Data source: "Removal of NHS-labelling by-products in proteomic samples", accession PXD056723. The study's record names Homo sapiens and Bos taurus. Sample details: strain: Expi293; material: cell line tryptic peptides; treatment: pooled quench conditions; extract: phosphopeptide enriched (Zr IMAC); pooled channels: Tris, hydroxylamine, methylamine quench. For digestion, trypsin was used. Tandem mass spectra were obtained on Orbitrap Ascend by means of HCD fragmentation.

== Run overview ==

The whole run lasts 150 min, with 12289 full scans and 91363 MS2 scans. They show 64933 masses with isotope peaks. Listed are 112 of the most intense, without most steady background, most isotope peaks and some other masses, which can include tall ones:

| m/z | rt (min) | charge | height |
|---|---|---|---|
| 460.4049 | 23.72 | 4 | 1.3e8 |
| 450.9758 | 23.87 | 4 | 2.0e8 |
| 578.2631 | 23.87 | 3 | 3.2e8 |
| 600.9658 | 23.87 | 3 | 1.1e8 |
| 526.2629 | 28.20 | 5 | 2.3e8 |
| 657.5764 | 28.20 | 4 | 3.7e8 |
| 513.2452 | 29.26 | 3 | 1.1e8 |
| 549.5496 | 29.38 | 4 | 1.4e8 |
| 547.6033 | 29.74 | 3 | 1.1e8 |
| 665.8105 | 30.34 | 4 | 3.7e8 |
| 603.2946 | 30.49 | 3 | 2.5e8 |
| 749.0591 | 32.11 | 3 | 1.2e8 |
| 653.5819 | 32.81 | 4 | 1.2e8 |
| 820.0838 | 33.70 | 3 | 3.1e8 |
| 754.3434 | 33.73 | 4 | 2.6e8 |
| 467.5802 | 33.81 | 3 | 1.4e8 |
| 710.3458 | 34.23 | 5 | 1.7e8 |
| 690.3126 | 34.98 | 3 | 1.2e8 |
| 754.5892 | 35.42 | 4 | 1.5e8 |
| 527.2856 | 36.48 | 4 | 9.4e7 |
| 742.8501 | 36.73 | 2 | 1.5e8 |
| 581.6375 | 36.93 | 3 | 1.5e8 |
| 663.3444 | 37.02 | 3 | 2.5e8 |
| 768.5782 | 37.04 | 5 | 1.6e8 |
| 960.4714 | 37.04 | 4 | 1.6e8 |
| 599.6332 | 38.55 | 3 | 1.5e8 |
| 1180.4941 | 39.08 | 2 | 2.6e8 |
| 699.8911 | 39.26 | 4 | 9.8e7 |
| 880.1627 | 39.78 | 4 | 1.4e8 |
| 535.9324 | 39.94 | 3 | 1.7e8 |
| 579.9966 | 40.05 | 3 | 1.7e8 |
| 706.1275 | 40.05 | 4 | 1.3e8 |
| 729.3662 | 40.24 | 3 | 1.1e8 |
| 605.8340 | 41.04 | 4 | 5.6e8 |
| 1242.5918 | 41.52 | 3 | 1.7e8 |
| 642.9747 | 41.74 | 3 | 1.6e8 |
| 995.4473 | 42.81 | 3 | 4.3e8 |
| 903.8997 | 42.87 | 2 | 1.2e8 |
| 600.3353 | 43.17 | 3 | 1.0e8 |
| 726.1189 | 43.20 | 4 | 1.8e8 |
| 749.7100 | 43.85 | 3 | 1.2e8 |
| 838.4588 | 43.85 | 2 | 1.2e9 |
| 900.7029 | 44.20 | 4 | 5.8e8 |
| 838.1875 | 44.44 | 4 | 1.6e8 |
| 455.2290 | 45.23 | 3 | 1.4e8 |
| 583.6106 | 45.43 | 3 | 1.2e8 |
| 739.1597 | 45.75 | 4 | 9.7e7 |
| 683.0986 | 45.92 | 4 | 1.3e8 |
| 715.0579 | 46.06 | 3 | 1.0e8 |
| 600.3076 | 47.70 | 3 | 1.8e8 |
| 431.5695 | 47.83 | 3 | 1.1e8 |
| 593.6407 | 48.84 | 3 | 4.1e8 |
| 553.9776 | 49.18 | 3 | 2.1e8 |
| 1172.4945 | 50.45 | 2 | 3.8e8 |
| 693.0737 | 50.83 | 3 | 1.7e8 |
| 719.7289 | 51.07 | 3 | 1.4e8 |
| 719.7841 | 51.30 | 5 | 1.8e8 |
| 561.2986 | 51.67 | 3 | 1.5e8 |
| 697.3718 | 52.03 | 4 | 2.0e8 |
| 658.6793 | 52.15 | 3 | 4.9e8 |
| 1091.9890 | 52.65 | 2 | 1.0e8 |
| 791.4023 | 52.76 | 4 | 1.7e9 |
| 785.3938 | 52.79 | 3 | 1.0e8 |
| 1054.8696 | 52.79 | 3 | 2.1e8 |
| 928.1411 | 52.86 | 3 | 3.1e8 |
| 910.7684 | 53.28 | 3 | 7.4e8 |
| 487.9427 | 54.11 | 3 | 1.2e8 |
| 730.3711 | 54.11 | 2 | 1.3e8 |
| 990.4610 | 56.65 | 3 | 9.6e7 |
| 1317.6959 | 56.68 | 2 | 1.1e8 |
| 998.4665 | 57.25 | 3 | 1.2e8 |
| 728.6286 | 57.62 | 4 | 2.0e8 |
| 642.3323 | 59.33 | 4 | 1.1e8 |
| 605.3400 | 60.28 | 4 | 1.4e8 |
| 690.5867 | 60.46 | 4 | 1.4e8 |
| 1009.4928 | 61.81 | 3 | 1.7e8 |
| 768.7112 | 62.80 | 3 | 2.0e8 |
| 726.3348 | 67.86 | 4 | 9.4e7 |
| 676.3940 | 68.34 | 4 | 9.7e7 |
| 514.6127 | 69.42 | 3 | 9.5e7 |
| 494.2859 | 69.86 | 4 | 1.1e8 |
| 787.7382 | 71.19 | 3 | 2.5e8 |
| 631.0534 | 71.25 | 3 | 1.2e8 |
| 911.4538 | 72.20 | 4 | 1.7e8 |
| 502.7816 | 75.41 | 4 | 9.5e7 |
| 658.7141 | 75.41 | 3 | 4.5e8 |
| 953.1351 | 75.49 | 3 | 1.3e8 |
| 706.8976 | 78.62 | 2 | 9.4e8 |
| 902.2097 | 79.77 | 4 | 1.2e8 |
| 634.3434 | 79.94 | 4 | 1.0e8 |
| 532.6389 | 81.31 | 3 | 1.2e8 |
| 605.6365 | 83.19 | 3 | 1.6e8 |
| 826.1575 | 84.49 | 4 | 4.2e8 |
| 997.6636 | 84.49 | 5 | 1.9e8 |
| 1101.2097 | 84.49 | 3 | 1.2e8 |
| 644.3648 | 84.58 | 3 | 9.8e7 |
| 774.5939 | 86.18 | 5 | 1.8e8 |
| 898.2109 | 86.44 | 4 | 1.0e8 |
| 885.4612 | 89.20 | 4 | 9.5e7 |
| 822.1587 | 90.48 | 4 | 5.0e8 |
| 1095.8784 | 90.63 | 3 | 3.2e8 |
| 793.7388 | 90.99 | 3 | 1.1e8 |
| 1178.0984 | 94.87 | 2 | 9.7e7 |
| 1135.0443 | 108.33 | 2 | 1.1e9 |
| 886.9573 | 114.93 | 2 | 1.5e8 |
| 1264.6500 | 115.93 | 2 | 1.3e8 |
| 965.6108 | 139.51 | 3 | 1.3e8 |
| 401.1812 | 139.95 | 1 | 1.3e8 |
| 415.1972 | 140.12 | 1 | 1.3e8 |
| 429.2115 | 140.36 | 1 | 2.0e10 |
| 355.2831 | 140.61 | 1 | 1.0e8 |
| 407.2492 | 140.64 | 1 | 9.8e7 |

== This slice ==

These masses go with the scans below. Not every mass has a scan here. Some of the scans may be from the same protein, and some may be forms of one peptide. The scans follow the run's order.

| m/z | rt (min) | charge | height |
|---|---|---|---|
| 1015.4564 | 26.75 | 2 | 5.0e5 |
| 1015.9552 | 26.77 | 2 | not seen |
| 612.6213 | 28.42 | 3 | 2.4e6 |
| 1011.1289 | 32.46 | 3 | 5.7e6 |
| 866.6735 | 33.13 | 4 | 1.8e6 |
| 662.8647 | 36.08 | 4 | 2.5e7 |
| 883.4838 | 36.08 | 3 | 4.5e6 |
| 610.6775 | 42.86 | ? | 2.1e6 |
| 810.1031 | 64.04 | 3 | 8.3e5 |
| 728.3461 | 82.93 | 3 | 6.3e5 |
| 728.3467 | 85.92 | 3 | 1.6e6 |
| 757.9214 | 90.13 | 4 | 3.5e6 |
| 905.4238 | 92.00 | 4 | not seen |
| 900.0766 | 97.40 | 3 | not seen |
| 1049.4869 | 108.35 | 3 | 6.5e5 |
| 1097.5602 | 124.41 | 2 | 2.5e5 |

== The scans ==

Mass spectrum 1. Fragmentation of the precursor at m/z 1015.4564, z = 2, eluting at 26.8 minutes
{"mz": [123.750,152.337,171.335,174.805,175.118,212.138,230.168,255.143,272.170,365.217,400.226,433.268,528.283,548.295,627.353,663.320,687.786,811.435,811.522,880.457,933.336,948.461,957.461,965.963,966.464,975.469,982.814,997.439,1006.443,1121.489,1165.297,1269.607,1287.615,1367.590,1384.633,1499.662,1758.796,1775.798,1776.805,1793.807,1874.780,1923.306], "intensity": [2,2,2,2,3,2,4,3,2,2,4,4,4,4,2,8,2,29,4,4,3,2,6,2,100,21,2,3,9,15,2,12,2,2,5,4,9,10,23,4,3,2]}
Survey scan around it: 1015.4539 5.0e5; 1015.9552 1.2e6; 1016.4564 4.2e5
Assignments: {"y1": 175.118, "y2-NH3": 255.143, "y2": 272.170, "y4": 400.226, "b1": 433.268, "y5": 528.283, "b2": 548.295, "y6": 627.353, "b3": 663.320, "y8": 811.435, "y9-H3PO4": 880.457, "prec-H3PO4 2+": 966.464, "prec-H2O 2+": 1006.443, "b9-H3PO4": 1121.489, "y14-H3PO4": 1269.607, "y14": 1367.590, "y15-H3PO4": 1384.633, "y16-H3PO4": 1499.662}
Sequence: [+304.2071]-QDDGSSSAS[+79.9663]PSVQGAPR
Confidence in the match: 0.95

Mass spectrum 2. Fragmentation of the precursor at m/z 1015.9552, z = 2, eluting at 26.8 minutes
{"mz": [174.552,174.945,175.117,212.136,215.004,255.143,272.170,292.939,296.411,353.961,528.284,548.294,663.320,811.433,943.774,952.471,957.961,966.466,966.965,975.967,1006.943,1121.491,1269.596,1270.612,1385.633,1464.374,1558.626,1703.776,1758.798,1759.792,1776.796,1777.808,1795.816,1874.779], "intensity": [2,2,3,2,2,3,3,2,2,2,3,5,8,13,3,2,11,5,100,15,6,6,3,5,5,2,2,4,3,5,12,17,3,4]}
Assignments: {"y1": 175.117, "y2-NH3": 255.143, "y2": 272.170, "y5": 528.284, "b2": 548.294, "b3": 663.320, "y8": 811.433, "prec-H3PO4 2+": 966.466, "prec-H3PO4 2+ isotope": 966.965, "prec-NH3 2+": 1006.943, "b9-H3PO4": 1121.491, "y14-H3PO4": 1269.596}
Sequence: [+304.2071]-QDDGSSSAS[+79.9663]PSVQGAPR as its M+1 isotope
Confidence in the match: 0.50
Next best: [+304.2071]-QDDGSS[+79.9663]SASPSVQGAPR as its M+1 isotope 0.15; [+304.2071]-QDDGS[+79.9663]SSASPSVQGAPR as its M+1 isotope 0.15; [+304.2071]-QDDGSSS[+79.9663]ASPSVQGAPR as its M+1 isotope 0.10

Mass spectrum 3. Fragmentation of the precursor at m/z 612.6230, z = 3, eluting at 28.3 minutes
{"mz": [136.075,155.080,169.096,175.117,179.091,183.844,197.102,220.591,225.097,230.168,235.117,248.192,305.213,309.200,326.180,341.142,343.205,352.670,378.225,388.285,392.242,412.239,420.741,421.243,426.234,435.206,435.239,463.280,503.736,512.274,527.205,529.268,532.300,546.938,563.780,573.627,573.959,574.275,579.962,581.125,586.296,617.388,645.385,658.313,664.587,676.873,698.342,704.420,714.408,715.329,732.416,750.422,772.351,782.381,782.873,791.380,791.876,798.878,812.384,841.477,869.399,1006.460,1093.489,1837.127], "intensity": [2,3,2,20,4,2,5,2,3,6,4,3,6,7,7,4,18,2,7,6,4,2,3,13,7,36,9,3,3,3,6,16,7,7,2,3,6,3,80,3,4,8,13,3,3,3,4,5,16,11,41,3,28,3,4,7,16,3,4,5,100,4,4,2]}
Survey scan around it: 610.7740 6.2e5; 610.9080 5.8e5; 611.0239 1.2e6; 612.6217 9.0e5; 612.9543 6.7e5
Assignments: {"int PG": 155.080, "int PA": 169.096, "y1": 175.117, "int SH-CO": 197.102, "int SH": 225.097, "int HP": 235.117, "tag ion": 305.213, "y3-NH3": 326.180, "int PGGE": 341.142, "y3": 343.205, "b1": 392.242, "y9 2+": 435.206, "b6-H3PO4 2+": 435.239, "b2": 463.280, "y10 2+": 503.736, "b8-H3PO4 2+": 512.274, "int PGGEGE": 527.205, "y5": 529.268, "b3-H3PO4": 532.300, "prec-H3PO4 3+": 579.962, "b4-H3PO4": 645.385, "y6": 658.313, "b12-H3PO4 2+": 698.342, "y7": 715.329, "b5-H3PO4": 732.416, "y8": 772.351, "b14-H3PO4 2+": 782.381, "b5-H2O": 812.384, "y9": 869.399, "y10": 1006.460, "y11": 1093.489}
Sequence: [+304.2071]-SAS[+79.9663]LSHPGGEGEPAR
Confidence in the match: 0.99

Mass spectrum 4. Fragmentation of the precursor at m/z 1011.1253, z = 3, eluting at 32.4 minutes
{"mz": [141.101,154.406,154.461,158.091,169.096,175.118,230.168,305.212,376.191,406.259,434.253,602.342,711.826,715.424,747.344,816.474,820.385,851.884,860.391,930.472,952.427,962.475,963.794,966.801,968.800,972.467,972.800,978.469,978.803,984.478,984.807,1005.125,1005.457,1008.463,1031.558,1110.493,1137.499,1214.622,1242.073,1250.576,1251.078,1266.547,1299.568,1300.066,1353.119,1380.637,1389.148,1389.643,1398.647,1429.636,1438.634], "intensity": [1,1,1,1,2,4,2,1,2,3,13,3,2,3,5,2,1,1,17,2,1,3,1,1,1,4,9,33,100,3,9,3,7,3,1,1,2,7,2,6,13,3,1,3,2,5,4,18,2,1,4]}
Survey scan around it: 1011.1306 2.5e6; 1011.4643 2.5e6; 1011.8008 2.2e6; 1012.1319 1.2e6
Assignments: {"y1-NH3": 158.091, "y1": 175.118, "tag ion": 305.212, "y3": 376.191, "a1": 406.259, "b1": 434.253, "b3": 602.342, "y13 2+": 711.826, "b4": 715.424, "y14 2+": 747.344, "b5": 816.474, "y8": 820.385, "y16-NH3 2+": 851.884, "y16 2+": 860.391, "prec-H3PO4 3+": 978.469, "prec-H3PO4 3+ isotope": 978.803, "prec-H2O 3+": 1005.125, "prec-NH3 3+": 1005.457, "y10": 1008.463, "b7": 1031.558, "y11": 1137.499, "b9-H3PO4": 1214.622, "y24-H3PO4 2+": 1250.576, "y24-H3PO4 2+ isotope": 1251.078, "y12": 1266.547, "y24 2+": 1299.568}
Sequence: [+304.2071]-EPAITSQNS[+79.9663]PEAREESTSSGNVSNR
Confidence in the match: 0.95

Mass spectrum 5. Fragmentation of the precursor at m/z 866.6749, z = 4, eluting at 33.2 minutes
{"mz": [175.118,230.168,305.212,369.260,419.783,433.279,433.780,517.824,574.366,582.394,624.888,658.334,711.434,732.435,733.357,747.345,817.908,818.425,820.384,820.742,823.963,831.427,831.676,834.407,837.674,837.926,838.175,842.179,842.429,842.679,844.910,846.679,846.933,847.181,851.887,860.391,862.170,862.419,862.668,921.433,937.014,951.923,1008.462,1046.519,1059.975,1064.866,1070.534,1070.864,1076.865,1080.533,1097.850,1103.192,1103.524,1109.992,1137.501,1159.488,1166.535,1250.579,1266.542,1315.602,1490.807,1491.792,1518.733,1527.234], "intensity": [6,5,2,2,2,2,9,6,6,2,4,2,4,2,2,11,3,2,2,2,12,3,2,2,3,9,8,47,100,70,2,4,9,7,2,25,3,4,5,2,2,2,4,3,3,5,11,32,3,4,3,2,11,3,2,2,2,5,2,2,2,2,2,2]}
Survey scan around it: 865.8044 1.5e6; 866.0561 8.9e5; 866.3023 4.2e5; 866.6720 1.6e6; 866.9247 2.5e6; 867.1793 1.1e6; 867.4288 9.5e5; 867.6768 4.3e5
Relative to scan 4, the neutral mass is about 432.32 Da heavier. Recurring here: scan 4's y1, y8, y10, y11, y12, y14 2+ and y16 2+.
Assignments: {"y1": 175.118, "tag ion": 305.212, "b1 2+": 369.260, "b2 2+": 433.780, "b4 2+": 517.824, "b5 2+": 574.366, "b6 2+": 624.888, "b8 2+": 732.435, "y7": 733.357, "y14 2+": 747.345, "y8": 820.384, "b10-H3PO4 2+": 823.963, "prec-H3PO4 4+": 842.179, "prec-H3PO4 4+ isotope": 842.429, "prec-H3PO4 4+ 2nd isotope": 842.679, "y16-NH3 2+": 851.887, "y16 2+": 860.391, "prec-H2O 4+": 862.170, "prec-NH3 4+": 862.419, "prec-NH3 4+ isotope": 862.668, "y9": 921.433, "b12-H3PO4 2+": 937.014, "y18-H3PO4 2+": 951.923, "y10": 1008.462, "y21-H3PO4 2+": 1109.992, "y11": 1137.501, "y22-H3PO4 2+": 1166.535, "y24-H3PO4 2+": 1250.579, "y12": 1266.542}
Sequence: [+304.2071]-K[+304.2071]EPAITSQNS[+79.9663]PEAREESTSSGNVSNR
Confidence in the match: 0.98

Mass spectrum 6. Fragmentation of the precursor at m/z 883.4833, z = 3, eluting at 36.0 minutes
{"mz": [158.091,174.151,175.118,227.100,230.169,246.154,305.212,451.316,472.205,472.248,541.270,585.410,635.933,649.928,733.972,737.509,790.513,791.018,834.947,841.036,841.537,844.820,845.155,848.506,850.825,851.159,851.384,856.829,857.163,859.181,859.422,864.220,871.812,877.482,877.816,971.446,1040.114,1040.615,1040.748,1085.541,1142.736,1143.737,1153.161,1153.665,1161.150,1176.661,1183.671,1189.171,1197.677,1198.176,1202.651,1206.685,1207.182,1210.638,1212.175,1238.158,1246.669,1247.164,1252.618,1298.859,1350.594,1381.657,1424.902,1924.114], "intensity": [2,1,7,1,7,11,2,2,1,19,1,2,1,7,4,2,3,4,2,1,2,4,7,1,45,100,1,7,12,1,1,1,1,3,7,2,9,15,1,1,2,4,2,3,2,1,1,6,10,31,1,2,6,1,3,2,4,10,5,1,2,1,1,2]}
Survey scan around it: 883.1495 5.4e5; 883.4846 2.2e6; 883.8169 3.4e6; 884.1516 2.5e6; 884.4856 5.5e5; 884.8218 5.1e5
Assignments: {"y1-NH3": 158.091, "y1": 175.118, "y2": 246.154, "tag ion": 305.212, "y4": 472.248, "y5-H3PO4": 541.270, "b2 2+": 585.410, "b3 2+": 649.928, "b5 2+": 733.972, "b1": 737.509, "b6 2+": 790.513, "b6 2+ isotope": 791.018, "b7 2+": 841.036, "b7 2+ isotope": 841.537, "prec-H3PO4 3+": 850.825, "prec-H3PO4 3+ isotope": 851.159, "prec-H2O 3+": 877.482, "prec-NH3 3+": 877.816, "y9-H3PO4": 971.446, "b11-H3PO4 2+": 1040.114, "b11-H3PO4 2+ isotope": 1040.615, "b13-H3PO4 2+": 1153.161, "b13-H3PO4 2+ isotope": 1153.665, "y12-H3PO4": 1252.618, "b3": 1298.859, "y12": 1350.594, "y13-H3PO4": 1381.657}
Sequence: [+304.2071]-K[+304.2071]K[+304.2071]EPAITSQNS[+79.9663]PEAR
Confidence in the match: 0.95

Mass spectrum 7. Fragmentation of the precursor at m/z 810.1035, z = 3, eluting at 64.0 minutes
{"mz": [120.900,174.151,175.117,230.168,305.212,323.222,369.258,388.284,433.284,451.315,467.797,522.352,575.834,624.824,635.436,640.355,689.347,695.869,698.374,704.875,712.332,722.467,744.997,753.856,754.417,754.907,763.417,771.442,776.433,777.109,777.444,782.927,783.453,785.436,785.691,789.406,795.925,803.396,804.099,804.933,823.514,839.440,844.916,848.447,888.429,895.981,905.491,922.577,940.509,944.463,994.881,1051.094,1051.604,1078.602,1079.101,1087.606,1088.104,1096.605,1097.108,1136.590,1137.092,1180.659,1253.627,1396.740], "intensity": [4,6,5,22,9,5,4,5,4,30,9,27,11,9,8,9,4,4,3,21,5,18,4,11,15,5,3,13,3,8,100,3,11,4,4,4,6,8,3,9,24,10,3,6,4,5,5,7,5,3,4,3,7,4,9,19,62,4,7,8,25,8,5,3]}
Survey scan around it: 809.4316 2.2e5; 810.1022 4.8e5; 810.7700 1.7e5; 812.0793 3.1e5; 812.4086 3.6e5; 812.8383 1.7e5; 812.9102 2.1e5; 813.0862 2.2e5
Assignments: {"tag ion": 305.212, "b1 2+": 369.258, "b2 2+": 433.284, "y1": 451.315, "b3-H3PO4 2+": 467.797, "y2": 522.352, "b5-H3PO4 2+": 575.834, "b5 2+": 624.824, "y3": 635.436, "b6-H3PO4 2+": 640.355, "b6 2+": 689.347, "b7-H3PO4 2+": 704.875, "y4": 722.467, "b7 2+": 753.856, "b8-H3PO4 2+": 754.417, "prec-H3PO4 3+": 777.444, "b8 2+": 803.396, "prec-H2O 3+": 804.099, "b9-H3PO4 2+": 804.933, "y5": 823.514, "b9-H2O 2+": 844.916, "b10-H3PO4 2+": 848.447, "b10-H2O 2+": 888.429, "y6": 922.577, "b12-H3PO4 2+": 940.509, "y7": 1051.604, "y8": 1180.659, "y10": 1396.740}
Sequence: [+304.2071]-K[+304.2071]QS[+79.9663]TDEEVTSLAK[+304.2071]
Confidence in the match: 0.98

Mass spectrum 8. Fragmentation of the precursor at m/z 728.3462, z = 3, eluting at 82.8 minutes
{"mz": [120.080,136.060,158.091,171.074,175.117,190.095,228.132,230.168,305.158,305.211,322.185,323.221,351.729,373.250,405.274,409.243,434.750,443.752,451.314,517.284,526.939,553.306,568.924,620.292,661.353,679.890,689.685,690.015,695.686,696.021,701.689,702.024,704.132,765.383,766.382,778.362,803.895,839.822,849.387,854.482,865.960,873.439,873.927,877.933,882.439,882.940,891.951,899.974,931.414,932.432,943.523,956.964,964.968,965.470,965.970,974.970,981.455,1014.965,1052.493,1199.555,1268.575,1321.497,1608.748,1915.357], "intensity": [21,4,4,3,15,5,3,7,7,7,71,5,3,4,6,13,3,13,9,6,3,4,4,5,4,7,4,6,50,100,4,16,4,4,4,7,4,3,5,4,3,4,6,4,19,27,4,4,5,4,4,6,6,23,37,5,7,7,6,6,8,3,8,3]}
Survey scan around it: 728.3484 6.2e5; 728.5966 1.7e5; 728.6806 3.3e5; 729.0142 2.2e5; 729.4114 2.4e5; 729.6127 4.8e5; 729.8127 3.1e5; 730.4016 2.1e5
Assignments: {"F immonium": 120.080, "y1-NH3": 158.091, "y1": 175.117, "y2-NH3": 305.158, "tag ion": 305.211, "y2": 322.185, "b3 2+": 351.729, "b4 2+": 409.243, "b5-H3PO4 2+": 443.752, "b6-H3PO4 2+": 517.284, "prec-H3PO4 3+": 695.686, "prec-H3PO4 3+ isotope": 696.021, "y6": 765.383, "b13-H3PO4 2+": 882.439, "b13-H3PO4 2+ isotope": 882.940, "y8": 981.455, "y9": 1052.493, "y10": 1199.555, "y11-H3PO4": 1268.575}
Sequence: [+304.2071]-RLQDS[+79.9663]FASETNLDFR
Confidence in the match: 0.99

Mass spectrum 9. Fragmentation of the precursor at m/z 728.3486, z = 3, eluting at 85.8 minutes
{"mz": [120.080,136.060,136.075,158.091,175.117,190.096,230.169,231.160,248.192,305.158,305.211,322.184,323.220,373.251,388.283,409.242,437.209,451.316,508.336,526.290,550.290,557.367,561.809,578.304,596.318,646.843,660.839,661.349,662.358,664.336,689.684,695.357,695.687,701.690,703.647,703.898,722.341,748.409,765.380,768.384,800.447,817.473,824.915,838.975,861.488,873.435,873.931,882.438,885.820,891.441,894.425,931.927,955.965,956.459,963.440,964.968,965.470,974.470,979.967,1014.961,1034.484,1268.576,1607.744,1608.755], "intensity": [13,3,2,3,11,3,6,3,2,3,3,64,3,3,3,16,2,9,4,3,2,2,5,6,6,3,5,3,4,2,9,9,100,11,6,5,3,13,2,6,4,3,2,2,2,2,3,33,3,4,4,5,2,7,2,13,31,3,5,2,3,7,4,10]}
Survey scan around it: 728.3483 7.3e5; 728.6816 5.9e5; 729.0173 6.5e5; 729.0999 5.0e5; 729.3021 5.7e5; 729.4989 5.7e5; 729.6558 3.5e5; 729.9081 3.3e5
Same precursor as scan 8, but 3 min later. A modification may sit on another residue here, which would move the fragments between the two sites. Recurring here: scan 8's b4 2+, y1, y2 and y6.
Assignments: {"F immonium": 120.080, "y1-NH3": 158.091, "y1": 175.117, "b1 2+": 231.160, "y2-NH3": 305.158, "tag ion": 305.211, "y2": 322.184, "b4 2+": 409.242, "y3": 437.209, "b6 2+": 526.290, "y4": 550.290, "b2-NH3": 557.367, "b7 2+": 561.809, "b8-H3PO4 2+": 596.318, "b9-H3PO4 2+": 660.839, "y5": 664.336, "prec-H3PO4 3+": 695.687, "prec-H2O 3+": 722.341, "y6": 765.380, "b11-H3PO4 2+": 768.384, "b4-NH3": 800.447, "b4": 817.473, "b13-H3PO4 2+": 882.438, "y7": 894.425, "b14-H3PO4 2+": 955.965, "y8-H3PO4": 963.440, "y9-H3PO4": 1034.484, "y11-H3PO4": 1268.576}
Sequence: [+304.2071]-RLQDSFAS[+79.9663]ETNLDFR
Confidence in the match: 0.99

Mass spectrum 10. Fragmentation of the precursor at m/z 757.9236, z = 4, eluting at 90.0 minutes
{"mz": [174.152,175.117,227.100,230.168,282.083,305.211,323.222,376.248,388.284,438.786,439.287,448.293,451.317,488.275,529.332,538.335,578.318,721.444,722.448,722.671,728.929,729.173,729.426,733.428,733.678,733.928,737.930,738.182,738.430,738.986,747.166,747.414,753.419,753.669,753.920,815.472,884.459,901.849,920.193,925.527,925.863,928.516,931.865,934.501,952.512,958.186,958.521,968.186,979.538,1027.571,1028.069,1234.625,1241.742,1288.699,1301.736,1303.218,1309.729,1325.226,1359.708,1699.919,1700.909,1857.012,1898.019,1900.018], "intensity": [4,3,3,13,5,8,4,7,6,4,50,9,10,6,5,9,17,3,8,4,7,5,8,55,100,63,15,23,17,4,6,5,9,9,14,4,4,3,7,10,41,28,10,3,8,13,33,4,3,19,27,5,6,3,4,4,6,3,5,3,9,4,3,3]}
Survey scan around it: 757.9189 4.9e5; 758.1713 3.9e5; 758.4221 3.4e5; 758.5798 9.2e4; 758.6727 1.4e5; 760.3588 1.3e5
Assignments: {"tag ion": 305.211, "b1": 376.248, "b3-H3PO4 2+": 439.287, "y1": 451.317, "b3 2+": 488.275, "b5-H3PO4 2+": 538.335, "b5-H2O 2+": 578.318, "prec-H3PO4 4+": 733.428, "prec-H3PO4 4+ isotope": 733.678, "prec-H3PO4 4+ 2nd isotope": 733.928, "prec-H2O 4+": 753.419, "prec-NH3 4+": 753.669, "prec-NH3 4+ isotope": 753.920, "y12 2+": 815.472, "y14 2+": 928.516, "b3-NH3": 958.521, "y16 2+": 1027.571, "y16 2+ isotope": 1028.069, "y8": 1241.742}
Sequence: [+304.2071]-AK[+304.2071]S[+79.9663]PTPESSTIASYVTLRK[+304.2071]
Confidence in the match: 0.90

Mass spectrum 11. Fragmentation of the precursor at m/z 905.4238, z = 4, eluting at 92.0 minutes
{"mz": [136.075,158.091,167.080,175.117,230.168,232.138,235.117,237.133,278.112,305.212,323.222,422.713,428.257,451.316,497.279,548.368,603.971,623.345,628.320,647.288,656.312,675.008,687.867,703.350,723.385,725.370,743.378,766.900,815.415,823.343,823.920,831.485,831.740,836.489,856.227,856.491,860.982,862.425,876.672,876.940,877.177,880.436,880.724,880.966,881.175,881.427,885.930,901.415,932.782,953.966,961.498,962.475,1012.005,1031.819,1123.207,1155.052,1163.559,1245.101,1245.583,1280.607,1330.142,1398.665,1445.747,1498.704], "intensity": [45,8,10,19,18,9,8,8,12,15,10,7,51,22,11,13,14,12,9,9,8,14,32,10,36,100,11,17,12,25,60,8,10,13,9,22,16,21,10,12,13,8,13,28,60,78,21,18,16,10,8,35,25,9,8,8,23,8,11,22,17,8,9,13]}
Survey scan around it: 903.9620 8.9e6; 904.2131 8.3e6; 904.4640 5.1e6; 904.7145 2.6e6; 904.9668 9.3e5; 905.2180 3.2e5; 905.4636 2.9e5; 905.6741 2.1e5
Assignments: {"Y immonium": 136.075, "y1-NH3": 158.091, "y1": 175.117, "y2": 232.138, "int HP": 235.117, "int VH": 237.133, "int NY": 278.112, "tag ion": 305.212, "y4": 428.257, "y5-H3PO4": 497.279, "b8 2+": 623.345, "y6-H3PO4": 628.320, "y11 2+": 647.288, "b9 2+": 687.867, "b10 2+": 723.385, "y7-H3PO4": 725.370, "b11 2+": 766.900, "b12-NH3 2+": 815.415, "y7": 823.343, "b12 2+": 823.920, "y8-H3PO4": 862.425, "b22 3+": 932.782, "b14-NH3 2+": 953.966, "y9-H3PO4": 961.498, "b14 2+": 962.475, "b15 2+": 1012.005, "b18-NH3 2+": 1155.052, "b18 2+": 1163.559, "b20 2+": 1280.607, "b21 2+": 1330.142, "b22 2+": 1398.665, "y14-H3PO4": 1498.704}
Sequence: [+304.2071]-ERPISMINEASNYNVTSDYAVHPMS[+79.9663]PVGR
Confidence in the match: 0.98

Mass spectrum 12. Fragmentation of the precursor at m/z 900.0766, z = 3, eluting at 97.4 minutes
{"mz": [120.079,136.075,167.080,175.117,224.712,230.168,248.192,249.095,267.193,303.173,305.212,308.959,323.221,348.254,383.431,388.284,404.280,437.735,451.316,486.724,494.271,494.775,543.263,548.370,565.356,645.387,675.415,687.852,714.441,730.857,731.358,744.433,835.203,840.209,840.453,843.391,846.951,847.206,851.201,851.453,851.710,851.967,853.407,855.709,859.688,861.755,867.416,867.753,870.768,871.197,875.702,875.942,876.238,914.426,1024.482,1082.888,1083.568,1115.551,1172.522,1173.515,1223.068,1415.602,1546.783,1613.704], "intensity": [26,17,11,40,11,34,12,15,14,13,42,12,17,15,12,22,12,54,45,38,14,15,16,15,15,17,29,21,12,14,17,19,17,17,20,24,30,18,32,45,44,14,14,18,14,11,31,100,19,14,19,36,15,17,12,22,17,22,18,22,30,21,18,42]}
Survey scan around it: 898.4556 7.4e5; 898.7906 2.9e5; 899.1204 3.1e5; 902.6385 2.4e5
Assignments: {"F immonium": 120.079, "Y immonium": 136.075, "y1": 175.117, "y3": 303.173, "tag ion": 305.212, "b5-H3PO4 2+": 437.735, "b5 2+": 486.724, "b6-H3PO4 2+": 494.271, "b6-H3PO4 2+ isotope": 494.775, "b6 2+": 543.263, "y7": 843.391, "prec-H3PO4 3+": 867.416, "y8": 914.426, "y10": 1172.522, "y10 isotope": 1173.515, "y12": 1415.602, "y14": 1613.704}
Sequence: [+304.2071]-RQST[+79.9663]DLPTGWEEAYTFEGAR
Confidence in the match: 0.50
Next best: [+304.2071]-RQS[+79.9663]TDLPTGWEEAYTFEGAR 0.40

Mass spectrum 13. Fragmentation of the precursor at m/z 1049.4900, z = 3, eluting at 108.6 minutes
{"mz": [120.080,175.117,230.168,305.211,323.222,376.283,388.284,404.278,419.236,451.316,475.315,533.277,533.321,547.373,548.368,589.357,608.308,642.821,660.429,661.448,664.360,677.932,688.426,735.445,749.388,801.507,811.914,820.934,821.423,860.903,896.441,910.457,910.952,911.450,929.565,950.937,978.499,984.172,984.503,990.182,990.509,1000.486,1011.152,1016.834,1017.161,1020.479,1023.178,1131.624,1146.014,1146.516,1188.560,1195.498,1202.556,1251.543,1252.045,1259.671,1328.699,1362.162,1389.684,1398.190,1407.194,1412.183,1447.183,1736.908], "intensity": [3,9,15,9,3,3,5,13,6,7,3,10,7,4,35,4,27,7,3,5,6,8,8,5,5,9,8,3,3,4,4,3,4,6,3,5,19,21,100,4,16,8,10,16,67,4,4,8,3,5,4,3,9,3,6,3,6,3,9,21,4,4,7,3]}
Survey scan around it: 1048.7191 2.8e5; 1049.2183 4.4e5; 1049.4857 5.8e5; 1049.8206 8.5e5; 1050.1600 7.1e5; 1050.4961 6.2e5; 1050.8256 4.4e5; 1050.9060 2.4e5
Assignments: {"F immonium": 120.080, "y1": 175.117, "tag ion": 305.211, "y3": 419.236, "b2": 475.315, "y4": 533.277, "b3": 589.357, "y10 2+": 608.308, "y11-H3PO4 2+": 642.821, "a4": 660.429, "b4": 688.426, "b5": 801.507, "y14-H3PO4 2+": 811.914, "y14 2+": 860.903, "b7": 929.565, "prec-H3PO4 3+": 1016.834, "b9": 1131.624, "b10": 1259.671, "b11-H3PO4": 1328.699}
Sequence: [+304.2071]-GLNVIGASDQS[+79.9663]PLQS[+79.9663]PSNLRDNPFR
Confidence in the match: 0.98

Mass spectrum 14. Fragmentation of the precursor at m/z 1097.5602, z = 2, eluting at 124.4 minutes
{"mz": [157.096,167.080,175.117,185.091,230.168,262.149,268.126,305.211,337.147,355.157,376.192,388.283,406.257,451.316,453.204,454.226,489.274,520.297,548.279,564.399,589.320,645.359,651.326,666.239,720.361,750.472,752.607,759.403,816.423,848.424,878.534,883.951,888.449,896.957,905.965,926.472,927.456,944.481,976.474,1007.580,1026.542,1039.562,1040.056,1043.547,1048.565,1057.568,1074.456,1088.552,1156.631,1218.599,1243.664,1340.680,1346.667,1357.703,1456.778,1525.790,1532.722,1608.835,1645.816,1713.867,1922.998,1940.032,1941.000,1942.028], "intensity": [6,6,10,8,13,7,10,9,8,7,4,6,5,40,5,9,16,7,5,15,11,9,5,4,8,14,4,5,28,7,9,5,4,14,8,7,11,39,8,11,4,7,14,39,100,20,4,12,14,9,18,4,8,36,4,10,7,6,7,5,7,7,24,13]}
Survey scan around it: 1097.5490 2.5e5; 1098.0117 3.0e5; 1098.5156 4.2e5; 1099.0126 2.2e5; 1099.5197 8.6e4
Assignments: {"tag ion": 305.211, "b1": 406.257, "y1": 451.316, "b2": 520.297, "y2": 564.399, "b3-H3PO4": 589.320, "b4-H3PO4": 720.361, "y3": 750.472, "b5-H3PO4": 848.424, "y4": 878.534, "b6-H3PO4": 976.474, "y5": 1007.580, "prec-H3PO4 2+": 1048.565, "b6": 1074.456, "prec-H2O 2+": 1088.552, "b8-H3PO4": 1218.599, "b9-H3PO4": 1346.667, "b10-H3PO4": 1532.722, "b11-H3PO4": 1645.816}
Sequence: [+304.2071]-TNS[+79.9663]MQQLEQWIK[+304.2071]
Confidence in the match: 0.99

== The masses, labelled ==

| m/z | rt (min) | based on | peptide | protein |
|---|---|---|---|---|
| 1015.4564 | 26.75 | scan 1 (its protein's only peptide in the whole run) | [+304.2071]-QDDGSSSAS[+79.9663]PSVQGAPR | WASH6P (rests on one peptide) |
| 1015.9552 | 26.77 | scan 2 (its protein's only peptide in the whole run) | [+304.2071]-QDDGSSSAS[+79.9663]PSVQGAPR as its M+1 isotope (site uncertain) | WASH6P (rests on one peptide) |
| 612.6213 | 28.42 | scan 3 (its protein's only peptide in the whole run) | [+304.2071]-SAS[+79.9663]LSHPGGEGEPAR | SHROOM1 (rests on one peptide) |
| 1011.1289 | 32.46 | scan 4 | [+304.2071]-EPAITSQNS[+79.9663]PEAREESTSSGNVSNR | TCEA1 |
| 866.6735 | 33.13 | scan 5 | [+304.2071]-K[+304.2071]EPAITSQNS[+79.9663]PEAREESTSSGNVSNR | TCEA1 |
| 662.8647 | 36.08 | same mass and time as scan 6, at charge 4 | [+304.2071]-K[+304.2071]K[+304.2071]EPAITSQNS[+79.9663]PEAR | TCEA1 |
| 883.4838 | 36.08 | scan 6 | [+304.2071]-K[+304.2071]K[+304.2071]EPAITSQNS[+79.9663]PEAR | TCEA1 |
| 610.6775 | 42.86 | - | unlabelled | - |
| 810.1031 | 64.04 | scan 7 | [+304.2071]-K[+304.2071]QS[+79.9663]TDEEVTSLAK[+304.2071] | TCEA1 |
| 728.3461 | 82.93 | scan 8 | [+304.2071]-RLQDS[+79.9663]FASETNLDFR | NUP205 |
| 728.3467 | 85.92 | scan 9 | [+304.2071]-RLQDSFAS[+79.9663]ETNLDFR | NUP205 |
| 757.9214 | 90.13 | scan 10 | [+304.2071]-AK[+304.2071]S[+79.9663]PTPESSTIASYVTLRK[+304.2071] | PLEKHA5 |
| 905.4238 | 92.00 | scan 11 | [+304.2071]-ERPISMINEASNYNVTSDYAVHPMS[+79.9663]PVGR | PLEKHA5 |
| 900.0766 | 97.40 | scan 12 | [+304.2071]-RQST[+79.9663]DLPTGWEEAYTFEGAR (site uncertain) | PLEKHA5 |
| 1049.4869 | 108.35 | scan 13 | [+304.2071]-GLNVIGASDQS[+79.9663]PLQS[+79.9663]PSNLRDNPFR | PLEKHA5 |
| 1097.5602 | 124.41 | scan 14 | [+304.2071]-TNS[+79.9663]MQQLEQWIK[+304.2071] | PLEKHA5 |

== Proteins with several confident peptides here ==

- Scans 4, 5, 6 and 7: 4 peptides of Transcription elongation factor A protein 1 (TCEA1, P23193). These scans cover residues 55-67 and 90-116 of its 301 residues.
- Scans 10, 11, 12, 13 and 14: 5 peptides of Pleckstrin homology domain-containing family A member 5 (PLEKHA5, Q9HAU0). These scans cover residues 53-72, 116-144, 408-419, 853-871 and 923-947 of its 1116 residues.